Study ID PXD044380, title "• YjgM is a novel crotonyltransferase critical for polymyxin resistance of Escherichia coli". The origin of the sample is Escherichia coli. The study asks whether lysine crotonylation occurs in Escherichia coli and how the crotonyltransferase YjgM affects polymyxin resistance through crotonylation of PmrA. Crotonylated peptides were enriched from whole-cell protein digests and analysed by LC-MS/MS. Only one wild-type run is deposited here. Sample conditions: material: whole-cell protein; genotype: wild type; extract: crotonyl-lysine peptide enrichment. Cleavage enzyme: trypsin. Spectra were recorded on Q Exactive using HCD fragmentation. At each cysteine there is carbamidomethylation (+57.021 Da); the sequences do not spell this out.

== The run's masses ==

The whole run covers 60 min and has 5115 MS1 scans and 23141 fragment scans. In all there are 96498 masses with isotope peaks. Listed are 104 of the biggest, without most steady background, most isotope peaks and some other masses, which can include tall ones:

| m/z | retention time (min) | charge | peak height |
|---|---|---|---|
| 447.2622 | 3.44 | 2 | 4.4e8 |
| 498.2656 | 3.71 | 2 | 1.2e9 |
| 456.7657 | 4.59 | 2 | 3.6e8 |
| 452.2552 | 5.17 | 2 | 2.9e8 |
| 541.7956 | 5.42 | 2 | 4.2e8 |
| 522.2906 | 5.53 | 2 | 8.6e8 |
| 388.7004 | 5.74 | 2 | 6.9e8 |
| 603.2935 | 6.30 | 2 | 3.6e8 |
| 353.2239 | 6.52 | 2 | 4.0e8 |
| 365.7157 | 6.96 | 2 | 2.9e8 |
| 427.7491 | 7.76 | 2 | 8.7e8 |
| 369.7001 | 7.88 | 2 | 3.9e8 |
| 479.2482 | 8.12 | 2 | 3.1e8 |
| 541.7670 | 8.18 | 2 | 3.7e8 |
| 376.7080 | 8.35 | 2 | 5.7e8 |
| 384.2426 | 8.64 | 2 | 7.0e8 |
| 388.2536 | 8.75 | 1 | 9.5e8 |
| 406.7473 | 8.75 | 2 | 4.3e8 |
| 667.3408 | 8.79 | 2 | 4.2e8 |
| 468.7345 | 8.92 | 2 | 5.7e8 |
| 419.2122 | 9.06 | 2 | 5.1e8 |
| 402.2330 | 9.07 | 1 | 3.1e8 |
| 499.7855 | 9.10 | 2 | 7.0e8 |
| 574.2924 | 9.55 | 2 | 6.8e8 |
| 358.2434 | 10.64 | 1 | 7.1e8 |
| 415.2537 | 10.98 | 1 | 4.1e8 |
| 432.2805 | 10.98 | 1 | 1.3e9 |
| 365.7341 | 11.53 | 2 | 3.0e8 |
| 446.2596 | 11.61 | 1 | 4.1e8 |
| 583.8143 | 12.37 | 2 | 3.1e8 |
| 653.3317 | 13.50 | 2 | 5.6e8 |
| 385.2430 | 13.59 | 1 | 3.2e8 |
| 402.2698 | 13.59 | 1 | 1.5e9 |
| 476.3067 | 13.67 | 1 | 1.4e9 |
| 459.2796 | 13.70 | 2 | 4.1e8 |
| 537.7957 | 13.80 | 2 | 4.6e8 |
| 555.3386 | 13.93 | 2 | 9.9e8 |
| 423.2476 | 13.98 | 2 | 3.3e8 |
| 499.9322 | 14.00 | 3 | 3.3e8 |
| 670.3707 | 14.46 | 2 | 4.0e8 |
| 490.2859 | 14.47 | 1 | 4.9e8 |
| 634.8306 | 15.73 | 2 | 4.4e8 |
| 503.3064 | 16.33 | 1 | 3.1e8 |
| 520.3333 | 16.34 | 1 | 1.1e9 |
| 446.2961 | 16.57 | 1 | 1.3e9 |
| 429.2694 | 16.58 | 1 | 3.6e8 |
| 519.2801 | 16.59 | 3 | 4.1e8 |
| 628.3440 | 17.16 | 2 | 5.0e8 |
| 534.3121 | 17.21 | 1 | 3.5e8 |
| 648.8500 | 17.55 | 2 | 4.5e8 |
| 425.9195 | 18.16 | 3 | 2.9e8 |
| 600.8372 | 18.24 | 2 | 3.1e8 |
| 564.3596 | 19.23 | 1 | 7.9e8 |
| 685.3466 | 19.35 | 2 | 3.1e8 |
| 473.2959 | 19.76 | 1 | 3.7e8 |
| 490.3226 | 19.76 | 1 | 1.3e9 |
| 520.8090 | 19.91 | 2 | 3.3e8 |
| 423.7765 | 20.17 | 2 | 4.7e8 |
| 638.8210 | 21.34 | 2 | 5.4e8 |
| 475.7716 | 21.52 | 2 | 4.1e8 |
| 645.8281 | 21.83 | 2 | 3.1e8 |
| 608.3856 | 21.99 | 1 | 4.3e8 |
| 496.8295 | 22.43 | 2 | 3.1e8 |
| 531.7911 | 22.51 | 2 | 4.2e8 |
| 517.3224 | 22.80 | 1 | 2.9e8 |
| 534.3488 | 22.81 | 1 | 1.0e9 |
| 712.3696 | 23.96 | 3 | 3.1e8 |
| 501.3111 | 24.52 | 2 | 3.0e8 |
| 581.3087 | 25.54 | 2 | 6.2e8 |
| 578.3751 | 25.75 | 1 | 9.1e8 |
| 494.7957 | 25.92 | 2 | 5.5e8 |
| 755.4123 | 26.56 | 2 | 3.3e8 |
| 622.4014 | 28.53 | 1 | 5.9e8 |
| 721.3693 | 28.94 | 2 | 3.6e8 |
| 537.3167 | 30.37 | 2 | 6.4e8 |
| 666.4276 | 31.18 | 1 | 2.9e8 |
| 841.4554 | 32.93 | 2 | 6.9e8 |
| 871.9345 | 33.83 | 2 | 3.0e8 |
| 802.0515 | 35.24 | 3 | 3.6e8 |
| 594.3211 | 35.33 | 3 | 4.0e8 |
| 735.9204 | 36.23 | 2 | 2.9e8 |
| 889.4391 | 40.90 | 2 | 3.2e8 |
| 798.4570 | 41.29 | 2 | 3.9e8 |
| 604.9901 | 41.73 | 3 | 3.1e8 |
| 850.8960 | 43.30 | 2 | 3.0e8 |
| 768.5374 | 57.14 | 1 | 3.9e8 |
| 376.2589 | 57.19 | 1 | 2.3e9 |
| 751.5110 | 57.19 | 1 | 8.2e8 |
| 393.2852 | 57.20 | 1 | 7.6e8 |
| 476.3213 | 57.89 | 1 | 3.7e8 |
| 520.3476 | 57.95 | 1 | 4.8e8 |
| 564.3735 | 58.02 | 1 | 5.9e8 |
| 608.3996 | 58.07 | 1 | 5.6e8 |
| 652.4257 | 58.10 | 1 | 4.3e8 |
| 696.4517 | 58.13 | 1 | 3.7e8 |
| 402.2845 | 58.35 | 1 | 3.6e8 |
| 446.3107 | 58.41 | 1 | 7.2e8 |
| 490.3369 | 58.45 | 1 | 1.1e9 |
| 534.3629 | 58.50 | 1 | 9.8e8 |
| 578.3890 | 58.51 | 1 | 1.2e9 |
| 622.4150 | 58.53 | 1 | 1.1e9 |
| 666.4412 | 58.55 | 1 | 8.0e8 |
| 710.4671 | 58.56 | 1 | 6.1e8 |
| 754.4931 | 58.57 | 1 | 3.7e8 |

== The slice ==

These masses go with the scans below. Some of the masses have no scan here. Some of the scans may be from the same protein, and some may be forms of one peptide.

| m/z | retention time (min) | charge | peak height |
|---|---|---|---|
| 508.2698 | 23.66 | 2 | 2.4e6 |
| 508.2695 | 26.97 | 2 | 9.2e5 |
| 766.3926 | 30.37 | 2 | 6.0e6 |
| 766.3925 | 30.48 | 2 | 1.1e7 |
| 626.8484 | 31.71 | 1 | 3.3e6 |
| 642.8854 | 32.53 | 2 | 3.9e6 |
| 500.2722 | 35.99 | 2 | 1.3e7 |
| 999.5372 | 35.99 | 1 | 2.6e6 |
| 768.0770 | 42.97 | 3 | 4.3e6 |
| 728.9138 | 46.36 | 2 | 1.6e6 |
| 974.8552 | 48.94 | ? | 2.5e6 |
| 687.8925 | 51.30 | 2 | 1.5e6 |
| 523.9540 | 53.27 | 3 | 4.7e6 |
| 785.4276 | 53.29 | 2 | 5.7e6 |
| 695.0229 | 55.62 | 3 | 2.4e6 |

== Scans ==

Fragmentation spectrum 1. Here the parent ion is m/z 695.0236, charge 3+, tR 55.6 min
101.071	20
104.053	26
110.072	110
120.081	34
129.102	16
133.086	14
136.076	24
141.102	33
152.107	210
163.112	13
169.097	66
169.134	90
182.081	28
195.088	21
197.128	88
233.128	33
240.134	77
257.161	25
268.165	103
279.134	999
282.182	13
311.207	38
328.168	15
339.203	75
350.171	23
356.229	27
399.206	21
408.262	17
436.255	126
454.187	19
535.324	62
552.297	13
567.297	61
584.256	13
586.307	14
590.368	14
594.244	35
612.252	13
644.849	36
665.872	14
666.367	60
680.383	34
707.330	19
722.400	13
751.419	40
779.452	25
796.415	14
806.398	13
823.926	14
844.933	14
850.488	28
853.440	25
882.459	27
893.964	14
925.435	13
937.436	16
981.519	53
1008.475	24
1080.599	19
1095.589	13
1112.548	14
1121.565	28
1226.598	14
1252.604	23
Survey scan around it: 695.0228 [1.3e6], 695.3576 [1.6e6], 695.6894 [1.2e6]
Sequences that fit:
  VPAAK[+68.0262]MLAMVLHGMQGTPY, highly likely
What each peak is: 279.13 is y2, 436.26 is internal PAAK[+68.0262], 110.07 is imm(H), 268.17 is b3, 169.13 is a2, 197.13 is b2, 240.13 is internal PAA, 339.20 is b4, 169.10 is internal PA, 535.32 is b5, 567.30 is internal PAAK[+68.0262]M, 666.37 is b6, 981.52 is b9, 311.21 is a4, 680.38 is internal PAAK[+68.0262]ML, 141.10 is internal PA-CO, 850.49 is b8, 182.08 is y1, 104.05 is imm(M), 779.45 is b7, 136.08 is imm(Y), 399.21 is internal AK[+68.0262]M, 195.09 is internal HG, 101.07 is imm(Q), 1080.60 is b10, 454.19 is internal HGMQ, 328.17 is internal K[+68.0262]M, 665.87 is b12²⁺, 823.93 is b15²⁺, 893.96 is b17-H2O²⁺

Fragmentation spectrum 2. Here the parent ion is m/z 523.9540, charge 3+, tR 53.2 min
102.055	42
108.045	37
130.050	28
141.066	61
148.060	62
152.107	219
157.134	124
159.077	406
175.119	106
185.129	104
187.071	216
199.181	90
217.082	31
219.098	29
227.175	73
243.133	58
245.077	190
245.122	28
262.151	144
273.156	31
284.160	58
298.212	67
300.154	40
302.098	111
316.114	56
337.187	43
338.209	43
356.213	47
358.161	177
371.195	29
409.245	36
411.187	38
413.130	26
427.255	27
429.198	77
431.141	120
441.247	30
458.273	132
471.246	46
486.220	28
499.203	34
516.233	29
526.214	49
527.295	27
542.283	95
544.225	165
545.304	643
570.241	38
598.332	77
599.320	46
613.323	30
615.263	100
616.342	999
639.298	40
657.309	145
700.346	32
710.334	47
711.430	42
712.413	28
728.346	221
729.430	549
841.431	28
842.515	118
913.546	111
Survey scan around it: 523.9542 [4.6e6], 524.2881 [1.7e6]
Sequences that fit:
  DADELLAILASK[+68.0262]SR, almost certain
What each peak is: 616.34 is y5, 545.30 is y4, 729.43 is y6, 159.08 is a2, 728.35 is b7, 187.07 is b2, 245.08 is internal DE, 358.16 is internal DEL, 544.23 is b5, 657.31 is b6, 262.15 is y2, 458.27 is y3, 157.13 is internal LA-CO, 431.14 is b4, 842.52 is y7, 913.55 is y8, 302.10 is b3, 175.12 is y1, 185.13 is internal LA, 199.18 is internal LL-CO, 429.20 is internal ADEL, 598.33 is y5-H2O, 227.18 is internal LL, 298.21 is internal LLA, 243.13 is internal EL, 284.16 is internal SK[+68.0262], 316.11 is internal ADE, 526.21 is b5-H2O, 356.21 is y6-H2O²⁺, 710.33 is b7-H2O, 471.25 is internal DELL, 599.32 is y5-NH3, 102.06 is imm(E), 639.30 is b6-H2O, 273.16 is y4²⁺, 217.08 is internal DE-CO, 441.25 is y3-NH3, 371.20 is internal SK[+68.0262]S, 516.23 is a5, 245.12 is y2-NH3, 841.43 is b8, 527.30 is y4-H2O, 427.26 is internal ELLA, 413.13 is b4-H2O

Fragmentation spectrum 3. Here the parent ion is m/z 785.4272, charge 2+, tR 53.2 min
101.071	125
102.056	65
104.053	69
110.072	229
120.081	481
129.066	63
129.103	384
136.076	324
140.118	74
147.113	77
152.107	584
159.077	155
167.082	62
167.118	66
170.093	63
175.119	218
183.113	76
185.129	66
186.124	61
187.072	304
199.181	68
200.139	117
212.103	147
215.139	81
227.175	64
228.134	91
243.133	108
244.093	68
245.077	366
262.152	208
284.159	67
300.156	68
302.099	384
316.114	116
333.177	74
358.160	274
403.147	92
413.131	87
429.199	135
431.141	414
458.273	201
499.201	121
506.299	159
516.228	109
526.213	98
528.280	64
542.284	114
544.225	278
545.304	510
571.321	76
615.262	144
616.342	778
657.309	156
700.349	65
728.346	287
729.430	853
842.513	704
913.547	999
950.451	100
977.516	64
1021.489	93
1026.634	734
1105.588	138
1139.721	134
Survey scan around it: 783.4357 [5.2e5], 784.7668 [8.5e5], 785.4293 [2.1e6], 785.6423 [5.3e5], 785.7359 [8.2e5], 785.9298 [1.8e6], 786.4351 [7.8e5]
Same neutral mass as scan 2, at another charge and at about the same time. Shared peaks include that scan's y1, y2, y3, y4, y5, y6, y7 and y8.
Sequences that fit:
  DADELLAILASK[+68.0262]SR, almost certain
What each peak is: 913.55 is y8, 729.43 is y6, 616.34 is y5, 1026.63 is y9, 842.51 is y7, 545.30 is y4, 431.14 is b4, 302.10 is b3, 245.08 is internal DE, 187.07 is b2, 728.35 is b7, 544.23 is b5, 358.16 is internal DEL, 175.12 is y1, 262.15 is y2, 458.27 is y3, 657.31 is b6, 159.08 is a2, 429.20 is internal ADEL, 1139.72 is y10, 316.11 is internal ADE, 516.23 is a5, 243.13 is internal EL, 526.21 is b5-H2O, 403.15 is a4, 413.13 is b4-H2O, 215.14 is internal EL-CO, 199.18 is internal LL-CO, 284.16 is internal SK[+68.0262], 185.13 is internal LA, 102.06 is imm(E), 700.35 is a7, 528.28 is y4-NH3, 227.18 is internal LL

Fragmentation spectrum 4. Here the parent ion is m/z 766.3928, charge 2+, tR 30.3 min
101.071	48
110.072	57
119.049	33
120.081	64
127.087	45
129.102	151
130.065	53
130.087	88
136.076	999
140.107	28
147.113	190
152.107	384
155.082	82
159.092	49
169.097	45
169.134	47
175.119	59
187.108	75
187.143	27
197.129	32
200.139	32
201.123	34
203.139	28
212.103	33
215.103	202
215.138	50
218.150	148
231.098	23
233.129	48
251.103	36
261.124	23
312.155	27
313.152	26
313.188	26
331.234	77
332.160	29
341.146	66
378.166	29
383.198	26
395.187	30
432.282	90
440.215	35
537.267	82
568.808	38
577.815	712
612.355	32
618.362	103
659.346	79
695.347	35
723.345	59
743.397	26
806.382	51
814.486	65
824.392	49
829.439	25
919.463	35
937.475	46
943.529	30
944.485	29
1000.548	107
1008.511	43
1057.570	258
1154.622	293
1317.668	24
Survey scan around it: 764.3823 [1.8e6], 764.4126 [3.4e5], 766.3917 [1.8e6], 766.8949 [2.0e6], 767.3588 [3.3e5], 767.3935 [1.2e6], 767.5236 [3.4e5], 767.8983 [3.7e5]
Sequences that fit:
  VDYPGGEK[+68.0262]WTLAK, highly likely
What each peak is: 136.08 is imm(Y), 577.82 is y10²⁺, 1154.62 is y10, 1057.57 is y9, 215.10 is b2, 147.11 is y1, 129.10 is y1-H2O, 218.15 is y2, 1000.55 is y8, 618.36 is y5, 432.28 is y4, 130.09 is y1-NH3, 155.08 is internal PG, 537.27 is internal PGGEK[+68.0262], 659.35 is y11²⁺, 331.23 is y3, 187.11 is a2, 341.15 is internal PGGE, 814.49 is y6, 723.35 is internal PGGEK[+68.0262]W, 215.14 is internal TL, 159.09 is imm(W), 233.13 is internal YP-CO, 127.09 is internal PG-CO, 568.81 is y10-H2O²⁺, 440.22 is internal GGEK[+68.0262], 201.12 is y2-NH3, 212.10 is internal PGG, 200.14 is y2-H2O, 197.13 is internal TL-H2O, 943.53 is y7, 378.17 is b3, 187.14 is internal TL-CO, 261.12 is internal YP

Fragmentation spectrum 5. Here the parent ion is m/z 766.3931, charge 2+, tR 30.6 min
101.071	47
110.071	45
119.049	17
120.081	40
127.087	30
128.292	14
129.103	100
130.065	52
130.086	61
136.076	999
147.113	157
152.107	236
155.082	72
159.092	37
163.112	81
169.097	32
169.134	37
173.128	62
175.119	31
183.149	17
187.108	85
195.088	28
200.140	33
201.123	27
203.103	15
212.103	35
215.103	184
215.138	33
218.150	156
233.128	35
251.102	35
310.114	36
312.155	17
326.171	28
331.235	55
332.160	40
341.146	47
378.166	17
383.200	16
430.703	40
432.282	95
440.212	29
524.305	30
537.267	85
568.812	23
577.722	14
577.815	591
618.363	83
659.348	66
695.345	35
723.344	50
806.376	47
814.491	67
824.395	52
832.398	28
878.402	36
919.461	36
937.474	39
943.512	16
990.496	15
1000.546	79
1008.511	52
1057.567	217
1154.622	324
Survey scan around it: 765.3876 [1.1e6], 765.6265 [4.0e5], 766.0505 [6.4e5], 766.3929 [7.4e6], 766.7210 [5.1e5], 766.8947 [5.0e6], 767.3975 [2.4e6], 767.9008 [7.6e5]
The same precursor as scan 4 and at about the same time. Shared peaks include that scan's y3, y4, y5, y8, y9, y10, y10²⁺ and y11²⁺.
Sequences that fit:
  VDYPGGEK[+68.0262]WTLAK, highly likely
What each peak is: 136.08 is imm(Y), 577.82 is y10²⁺, 1154.62 is y10, 1057.57 is y9, 215.10 is b2, 147.11 is y1, 218.15 is y2, 129.10 is y1-H2O, 432.28 is y4, 187.11 is a2, 537.27 is internal PGGEK[+68.0262], 618.36 is y5, 1000.55 is y8, 155.08 is internal PG, 659.35 is y11²⁺, 130.09 is y1-NH3, 331.24 is y3, 723.34 is internal PGGEK[+68.0262]W, 341.15 is internal PGGE, 159.09 is imm(W), 212.10 is internal PGG, 215.14 is internal TL, 200.14 is y2-H2O, 127.09 is internal PG-CO, 440.21 is internal GGEK[+68.0262], 326.17 is internal EK[+68.0262], 201.12 is y2-NH3, 568.81 is y10-H2O²⁺, 378.17 is b3

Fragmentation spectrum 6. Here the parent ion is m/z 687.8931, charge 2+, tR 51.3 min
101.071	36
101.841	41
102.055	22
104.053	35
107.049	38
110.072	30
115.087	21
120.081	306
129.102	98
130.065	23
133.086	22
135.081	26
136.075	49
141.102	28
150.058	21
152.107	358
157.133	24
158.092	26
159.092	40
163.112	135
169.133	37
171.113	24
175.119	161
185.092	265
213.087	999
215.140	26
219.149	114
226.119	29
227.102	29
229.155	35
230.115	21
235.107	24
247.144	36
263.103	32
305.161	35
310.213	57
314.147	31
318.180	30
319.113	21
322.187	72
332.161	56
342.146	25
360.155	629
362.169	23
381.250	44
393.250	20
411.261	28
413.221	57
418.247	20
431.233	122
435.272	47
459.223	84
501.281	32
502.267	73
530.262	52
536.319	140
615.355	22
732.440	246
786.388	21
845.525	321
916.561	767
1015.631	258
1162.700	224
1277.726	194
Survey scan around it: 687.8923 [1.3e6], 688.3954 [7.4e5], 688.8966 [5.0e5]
Sequences that fit:
  PDFVALK[+68.0262]TLFR, highly likely
What each peak is: 213.09 is b2, 916.56 is y7, 360.16 is b3, 845.53 is y6, 120.08 is imm(F), 185.09 is a2, 1015.63 is y8, 732.44 is y5, 1162.70 is y9, 1277.73 is y10, 175.12 is y1, 536.32 is y4, 219.15 is internal FV-CO, 459.22 is b4, 502.27 is a5, 322.19 is y2, 310.21 is internal LK[+68.0262], 332.16 is a3, 530.26 is b5, 435.27 is y3, 381.25 is internal ALK[+68.0262], 247.14 is internal FV, 305.16 is y2-NH3, 263.10 is internal DF, 318.18 is internal FVA, 411.26 is internal LK[+68.0262]T, 158.09 is y1-NH3, 215.14 is internal TL, 342.15 is b3-H2O, 235.11 is internal DF-CO, 171.11 is internal VA, 362.17 is internal DFV, 393.25 is internal LK[+68.0262]T-H2O, 418.25 is y3-NH3

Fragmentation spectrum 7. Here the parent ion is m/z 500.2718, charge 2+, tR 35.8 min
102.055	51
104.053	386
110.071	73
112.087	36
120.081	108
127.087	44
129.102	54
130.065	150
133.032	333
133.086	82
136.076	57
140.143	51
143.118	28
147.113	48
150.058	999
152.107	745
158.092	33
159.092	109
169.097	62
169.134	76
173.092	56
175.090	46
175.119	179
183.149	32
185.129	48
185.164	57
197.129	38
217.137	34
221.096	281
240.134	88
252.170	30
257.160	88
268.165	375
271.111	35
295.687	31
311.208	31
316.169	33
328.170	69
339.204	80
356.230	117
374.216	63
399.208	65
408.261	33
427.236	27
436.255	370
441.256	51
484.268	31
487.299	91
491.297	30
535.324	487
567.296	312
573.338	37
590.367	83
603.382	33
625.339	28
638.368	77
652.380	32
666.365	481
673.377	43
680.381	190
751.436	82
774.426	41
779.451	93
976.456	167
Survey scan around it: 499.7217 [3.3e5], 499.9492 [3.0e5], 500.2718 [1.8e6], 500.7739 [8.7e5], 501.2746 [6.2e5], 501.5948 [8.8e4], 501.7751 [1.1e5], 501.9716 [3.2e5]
Compared with scan 1, the neutral mass is about 1083.52 Da lighter. Shared peaks include scan 1's b2, b3, b4, b5, b6 and b7.
Sequences that fit:
  VPAAK[+68.0262]MLAM, highly likely
What each peak is: 150.06 is y1, 535.32 is b5, 666.37 is b6, 104.05 is imm(M), 268.17 is b3, 436.26 is internal PAAK[+68.0262], 567.30 is internal PAAK[+68.0262]M, 221.10 is y2, 680.38 is internal PAAK[+68.0262]ML, 779.45 is b7, 240.13 is internal PAA, 339.20 is b4, 638.37 is a6, 169.13 is a2, 328.17 is internal K[+68.0262]M, 399.21 is internal AK[+68.0262]M, 169.10 is internal PA, 441.26 is internal K[+68.0262]ML, 185.13 is internal LA, 197.13 is b2, 316.17 is y3-H2O, 311.21 is a4

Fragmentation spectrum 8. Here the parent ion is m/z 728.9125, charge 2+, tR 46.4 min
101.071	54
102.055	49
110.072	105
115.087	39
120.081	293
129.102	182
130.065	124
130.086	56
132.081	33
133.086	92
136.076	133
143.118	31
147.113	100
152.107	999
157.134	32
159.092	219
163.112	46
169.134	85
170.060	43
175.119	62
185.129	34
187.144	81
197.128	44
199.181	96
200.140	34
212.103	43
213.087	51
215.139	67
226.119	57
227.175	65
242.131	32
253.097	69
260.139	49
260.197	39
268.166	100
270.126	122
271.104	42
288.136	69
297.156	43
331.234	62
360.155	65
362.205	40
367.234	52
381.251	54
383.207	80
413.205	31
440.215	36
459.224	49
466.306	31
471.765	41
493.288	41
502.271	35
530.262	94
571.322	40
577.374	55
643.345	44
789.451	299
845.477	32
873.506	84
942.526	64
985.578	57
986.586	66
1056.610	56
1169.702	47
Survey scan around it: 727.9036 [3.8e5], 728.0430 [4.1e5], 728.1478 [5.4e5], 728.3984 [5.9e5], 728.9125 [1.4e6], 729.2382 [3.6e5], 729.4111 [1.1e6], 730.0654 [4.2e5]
Sequences that fit:
  WTLAK[+68.0262]PDFVALK, almost certain
What each peak is: 789.45 is y7, 120.08 is imm(F), 159.09 is imm(W), 129.10 is y1-H2O, 270.13 is b2-H2O, 147.11 is y1, 530.26 is internal PDFVA, 383.21 is b3-H2O, 288.14 is b2, 986.59 is y8 13C, 360.16 is internal PDF, 331.23 is y3, 985.58 is y8, 130.09 is y1-NH3, 1056.61 is y9, 577.37 is y5, 381.25 is internal LAK[+68.0262], 260.14 is a2, 459.22 is internal PDFV, 1169.70 is y10, 643.35 is internal PDFVAL, 493.29 is y8²⁺, 260.20 is y2

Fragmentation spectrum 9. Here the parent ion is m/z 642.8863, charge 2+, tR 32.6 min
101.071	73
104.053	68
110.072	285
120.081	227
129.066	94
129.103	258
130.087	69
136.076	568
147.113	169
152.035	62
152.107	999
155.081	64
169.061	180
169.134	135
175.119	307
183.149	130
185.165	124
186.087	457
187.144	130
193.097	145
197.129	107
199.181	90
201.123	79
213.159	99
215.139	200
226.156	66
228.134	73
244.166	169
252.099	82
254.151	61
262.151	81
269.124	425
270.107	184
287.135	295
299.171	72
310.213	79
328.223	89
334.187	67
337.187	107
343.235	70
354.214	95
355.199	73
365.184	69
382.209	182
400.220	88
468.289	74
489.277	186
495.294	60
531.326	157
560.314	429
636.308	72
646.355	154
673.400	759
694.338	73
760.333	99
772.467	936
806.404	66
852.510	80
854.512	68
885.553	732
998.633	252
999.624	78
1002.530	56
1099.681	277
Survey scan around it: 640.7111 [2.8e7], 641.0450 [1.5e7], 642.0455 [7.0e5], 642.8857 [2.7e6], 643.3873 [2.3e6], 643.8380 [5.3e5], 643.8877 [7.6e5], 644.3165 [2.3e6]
Sequences that fit:
  GQTLLVIANLSR, almost certain
What each peak is: 772.47 is y7, 673.40 is y6, 885.55 is y8, 186.09 is b2, 560.31 is y5, 269.12 is b3-H2O, 175.12 is y1, 287.14 is b3, 1099.68 is y10, 998.63 is y9, 215.14 is internal TL, 489.28 is y4, 270.11 is b3-NH3, 382.21 is b4-H2O, 169.06 is b2-NH3, 187.14 is internal TL-CO, 185.17 is internal LV-CO, 197.13 is internal TL-H2O, 213.16 is internal LV, 328.22 is internal TLL, 400.22 is b4, 262.15 is y2, 310.21 is internal TLL-H2O, 201.12 is internal LS, 101.07 is imm(Q), 228.13 is internal NL, 299.17 is internal IAN, 495.29 is b5-H2O

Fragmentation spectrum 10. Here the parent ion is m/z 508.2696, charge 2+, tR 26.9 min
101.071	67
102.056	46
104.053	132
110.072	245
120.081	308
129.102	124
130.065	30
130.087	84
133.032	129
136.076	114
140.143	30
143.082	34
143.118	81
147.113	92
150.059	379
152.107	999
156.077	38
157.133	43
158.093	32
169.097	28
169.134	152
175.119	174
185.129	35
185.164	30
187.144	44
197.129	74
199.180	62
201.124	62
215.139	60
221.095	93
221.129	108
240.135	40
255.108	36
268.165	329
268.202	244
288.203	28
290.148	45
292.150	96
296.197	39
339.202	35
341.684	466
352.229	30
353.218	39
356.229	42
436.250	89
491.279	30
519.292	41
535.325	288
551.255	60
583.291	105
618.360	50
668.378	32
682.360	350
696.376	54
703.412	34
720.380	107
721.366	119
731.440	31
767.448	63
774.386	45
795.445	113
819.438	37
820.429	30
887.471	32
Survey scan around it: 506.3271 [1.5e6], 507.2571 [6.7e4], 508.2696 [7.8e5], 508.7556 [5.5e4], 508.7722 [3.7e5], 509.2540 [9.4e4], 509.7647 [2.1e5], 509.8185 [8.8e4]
Relative to scan 7, the neutral mass is about 16.00 Da heavier. Recurring here: that scan's b2, b3, b4, b5, y1 and y2. Shifted by that mass: that scan's b6 to 682.36, b7 to 795.45.
Sequences that fit:
  VPAAK[+68.0262]M[+15.9949]LAM, highly likely
What each peak is: 341.68 is b6²⁺, 150.06 is y1, 682.36 is b6, 268.17 is b3, 535.33 is b5, 169.13 is a2, 104.05 is imm(M), 795.45 is b7, 583.29 is internal PAAK[+68.0262]M[+15.9949], 221.10 is y2, 197.13 is b2, 767.45 is a7, 696.38 is internal PAAK[+68.0262]M[+15.9949]L, 618.36 is b6-CH4SO, 240.14 is internal PAA, 339.20 is b4

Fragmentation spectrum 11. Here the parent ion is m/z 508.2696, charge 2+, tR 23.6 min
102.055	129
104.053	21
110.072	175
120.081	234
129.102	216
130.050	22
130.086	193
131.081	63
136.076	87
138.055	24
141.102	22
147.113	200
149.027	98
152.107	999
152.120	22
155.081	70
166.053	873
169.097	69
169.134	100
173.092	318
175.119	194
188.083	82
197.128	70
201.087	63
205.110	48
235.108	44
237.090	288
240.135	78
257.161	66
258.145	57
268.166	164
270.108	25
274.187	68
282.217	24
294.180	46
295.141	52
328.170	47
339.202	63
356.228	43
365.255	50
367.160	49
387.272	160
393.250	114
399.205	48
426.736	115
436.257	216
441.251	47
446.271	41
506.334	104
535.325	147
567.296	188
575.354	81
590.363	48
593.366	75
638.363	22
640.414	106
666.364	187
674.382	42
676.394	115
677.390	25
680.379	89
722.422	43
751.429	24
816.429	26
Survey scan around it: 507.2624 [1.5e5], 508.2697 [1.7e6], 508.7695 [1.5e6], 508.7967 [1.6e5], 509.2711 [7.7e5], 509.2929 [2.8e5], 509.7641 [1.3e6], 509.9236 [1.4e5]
Same precursor as scan 10, but 3 min earlier. A modification may sit on another residue here, which would move the fragments between the two sites. Recurring here: that scan's b2, b3, b4 and b5.
Sequences that fit:
  VPAAK[+68.0262]MLAM[+15.9949], highly likely
What each peak is: 166.05 is y1, 173.09 is y2-CH4SO, 237.09 is y2, 436.26 is internal PAAK[+68.0262], 567.30 is internal PAAK[+68.0262]M, 666.36 is b6, 268.17 is b3, 535.33 is b5, 102.06 is y1-CH4SO, 169.13 is a2, 680.38 is internal PAAK[+68.0262]ML, 240.14 is internal PAA, 197.13 is b2, 339.20 is b4, 399.21 is internal AK[+68.0262]M, 441.25 is internal K[+68.0262]ML, 104.05 is imm(M)

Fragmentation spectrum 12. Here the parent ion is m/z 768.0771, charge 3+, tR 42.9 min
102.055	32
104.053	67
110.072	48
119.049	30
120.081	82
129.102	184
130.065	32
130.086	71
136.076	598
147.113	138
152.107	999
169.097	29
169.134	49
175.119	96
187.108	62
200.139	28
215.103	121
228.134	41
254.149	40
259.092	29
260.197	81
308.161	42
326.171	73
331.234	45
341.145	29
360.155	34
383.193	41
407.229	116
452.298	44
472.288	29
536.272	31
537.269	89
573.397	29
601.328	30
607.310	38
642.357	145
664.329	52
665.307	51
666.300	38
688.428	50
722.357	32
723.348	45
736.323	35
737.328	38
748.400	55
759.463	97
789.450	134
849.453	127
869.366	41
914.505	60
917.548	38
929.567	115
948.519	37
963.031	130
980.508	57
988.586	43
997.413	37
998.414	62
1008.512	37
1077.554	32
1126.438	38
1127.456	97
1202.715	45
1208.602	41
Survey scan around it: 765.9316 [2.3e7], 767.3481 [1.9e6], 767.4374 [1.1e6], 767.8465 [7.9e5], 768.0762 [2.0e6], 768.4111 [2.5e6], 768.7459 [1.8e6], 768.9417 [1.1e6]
Against scan 5, this peptide measures about 770.44 Da heavier. Shared peaks include that scan's b2 and y1. Moved by the same mass, divided by the ion's charge: scan 5's y2 to 988.59 (y9 here), y4 to 1202.72 (y11 here), y10²⁺ to 963.03 (y17²⁺ here).
Sequences that fit:
  VDYPGGEK[+68.0262]WTLAKPDFVALK, almost certain
What each peak is: 136.08 is imm(Y), 129.10 is y1-H2O, 642.36 is y17³⁺, 147.11 is y1, 789.45 is y7, 963.03 is y17²⁺, 215.10 is b2, 537.27 is internal PGGEK[+68.0262], 120.08 is imm(F), 260.20 is y2, 130.09 is y1-NH3, 187.11 is a2, 914.51 is y16²⁺, 723.35 is internal PGGEK[+68.0262]W, 1202.72 is y11, 331.23 is y3, 988.59 is y9, 383.19 is internal GEK[+68.0262], 917.55 is y8, 360.16 is b3-H2O, 102.06 is imm(E), 341.15 is internal PGGE

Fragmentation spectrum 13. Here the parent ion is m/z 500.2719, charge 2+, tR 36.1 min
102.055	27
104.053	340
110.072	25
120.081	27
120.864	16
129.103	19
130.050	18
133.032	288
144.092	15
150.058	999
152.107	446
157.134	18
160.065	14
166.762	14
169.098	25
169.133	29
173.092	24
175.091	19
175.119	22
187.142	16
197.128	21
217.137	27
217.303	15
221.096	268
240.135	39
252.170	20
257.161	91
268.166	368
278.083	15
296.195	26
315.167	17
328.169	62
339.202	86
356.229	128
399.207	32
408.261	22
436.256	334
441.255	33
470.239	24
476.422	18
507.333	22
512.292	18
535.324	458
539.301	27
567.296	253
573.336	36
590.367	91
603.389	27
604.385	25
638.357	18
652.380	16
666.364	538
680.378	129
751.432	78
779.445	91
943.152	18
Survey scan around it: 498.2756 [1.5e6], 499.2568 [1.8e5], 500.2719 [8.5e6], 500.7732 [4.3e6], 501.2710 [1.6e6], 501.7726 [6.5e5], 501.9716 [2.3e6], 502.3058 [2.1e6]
The same precursor as scan 7 and at about the same time. Recurring here: scan 7's b2, b3, b4, b5, b6, b7, y1 and y2.
Sequences that fit:
  VPAAK[+68.0262]MLAM, highly likely
What each peak is: 150.06 is y1, 666.36 is b6, 535.32 is b5, 268.17 is b3, 104.05 is imm(M), 436.26 is internal PAAK[+68.0262], 221.10 is y2, 567.30 is internal PAAK[+68.0262]M, 680.38 is internal PAAK[+68.0262]ML, 779.45 is b7, 339.20 is b4, 328.17 is internal K[+68.0262]M, 240.14 is internal PAA, 441.26 is internal K[+68.0262]ML, 399.21 is internal AK[+68.0262]M, 169.13 is a2, 169.10 is internal PA, 470.24 is internal AAK[+68.0262]M, 507.33 is a5, 197.13 is b2, 512.29 is internal AK[+68.0262]ML

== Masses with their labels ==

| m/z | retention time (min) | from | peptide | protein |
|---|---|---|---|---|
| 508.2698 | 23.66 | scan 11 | VPAAK[+68.0262]MLAM[+15.9949] | treC |
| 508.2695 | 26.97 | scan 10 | VPAAK[+68.0262]M[+15.9949]LAM | treC |
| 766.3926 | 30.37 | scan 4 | VDYPGGEK[+68.0262]WTLAK | treC |
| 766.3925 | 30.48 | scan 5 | VDYPGGEK[+68.0262]WTLAK | treC |
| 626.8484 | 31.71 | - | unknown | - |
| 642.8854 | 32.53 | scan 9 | GQTLLVIANLSR | treC |
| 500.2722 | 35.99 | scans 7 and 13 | VPAAK[+68.0262]MLAM | treC |
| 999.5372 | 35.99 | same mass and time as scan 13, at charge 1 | VPAAK[+68.0262]MLAM | treC |
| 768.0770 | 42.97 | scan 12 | VDYPGGEK[+68.0262]WTLAKPDFVALK | treC |
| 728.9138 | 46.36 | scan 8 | WTLAK[+68.0262]PDFVALK | treC |
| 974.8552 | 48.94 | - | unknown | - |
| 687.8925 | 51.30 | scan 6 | PDFVALK[+68.0262]TLFR | treC |
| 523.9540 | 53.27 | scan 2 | DADELLAILASK[+68.0262]SR | treC |
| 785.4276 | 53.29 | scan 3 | DADELLAILASK[+68.0262]SR | treC |
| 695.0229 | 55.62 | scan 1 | VPAAK[+68.0262]MLAMVLHGMQGTPY | treC |

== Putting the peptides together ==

- Scans 1, 2, 3, 4, 5, 6, 7, 8, 9, 10, 11, 12 and 13: 8 peptides of Trehalose-6-phosphate hydrolase (treC, P28904). These scans cover residues 282-305, 341-359, 397-410 and 496-507 of its 551 residues.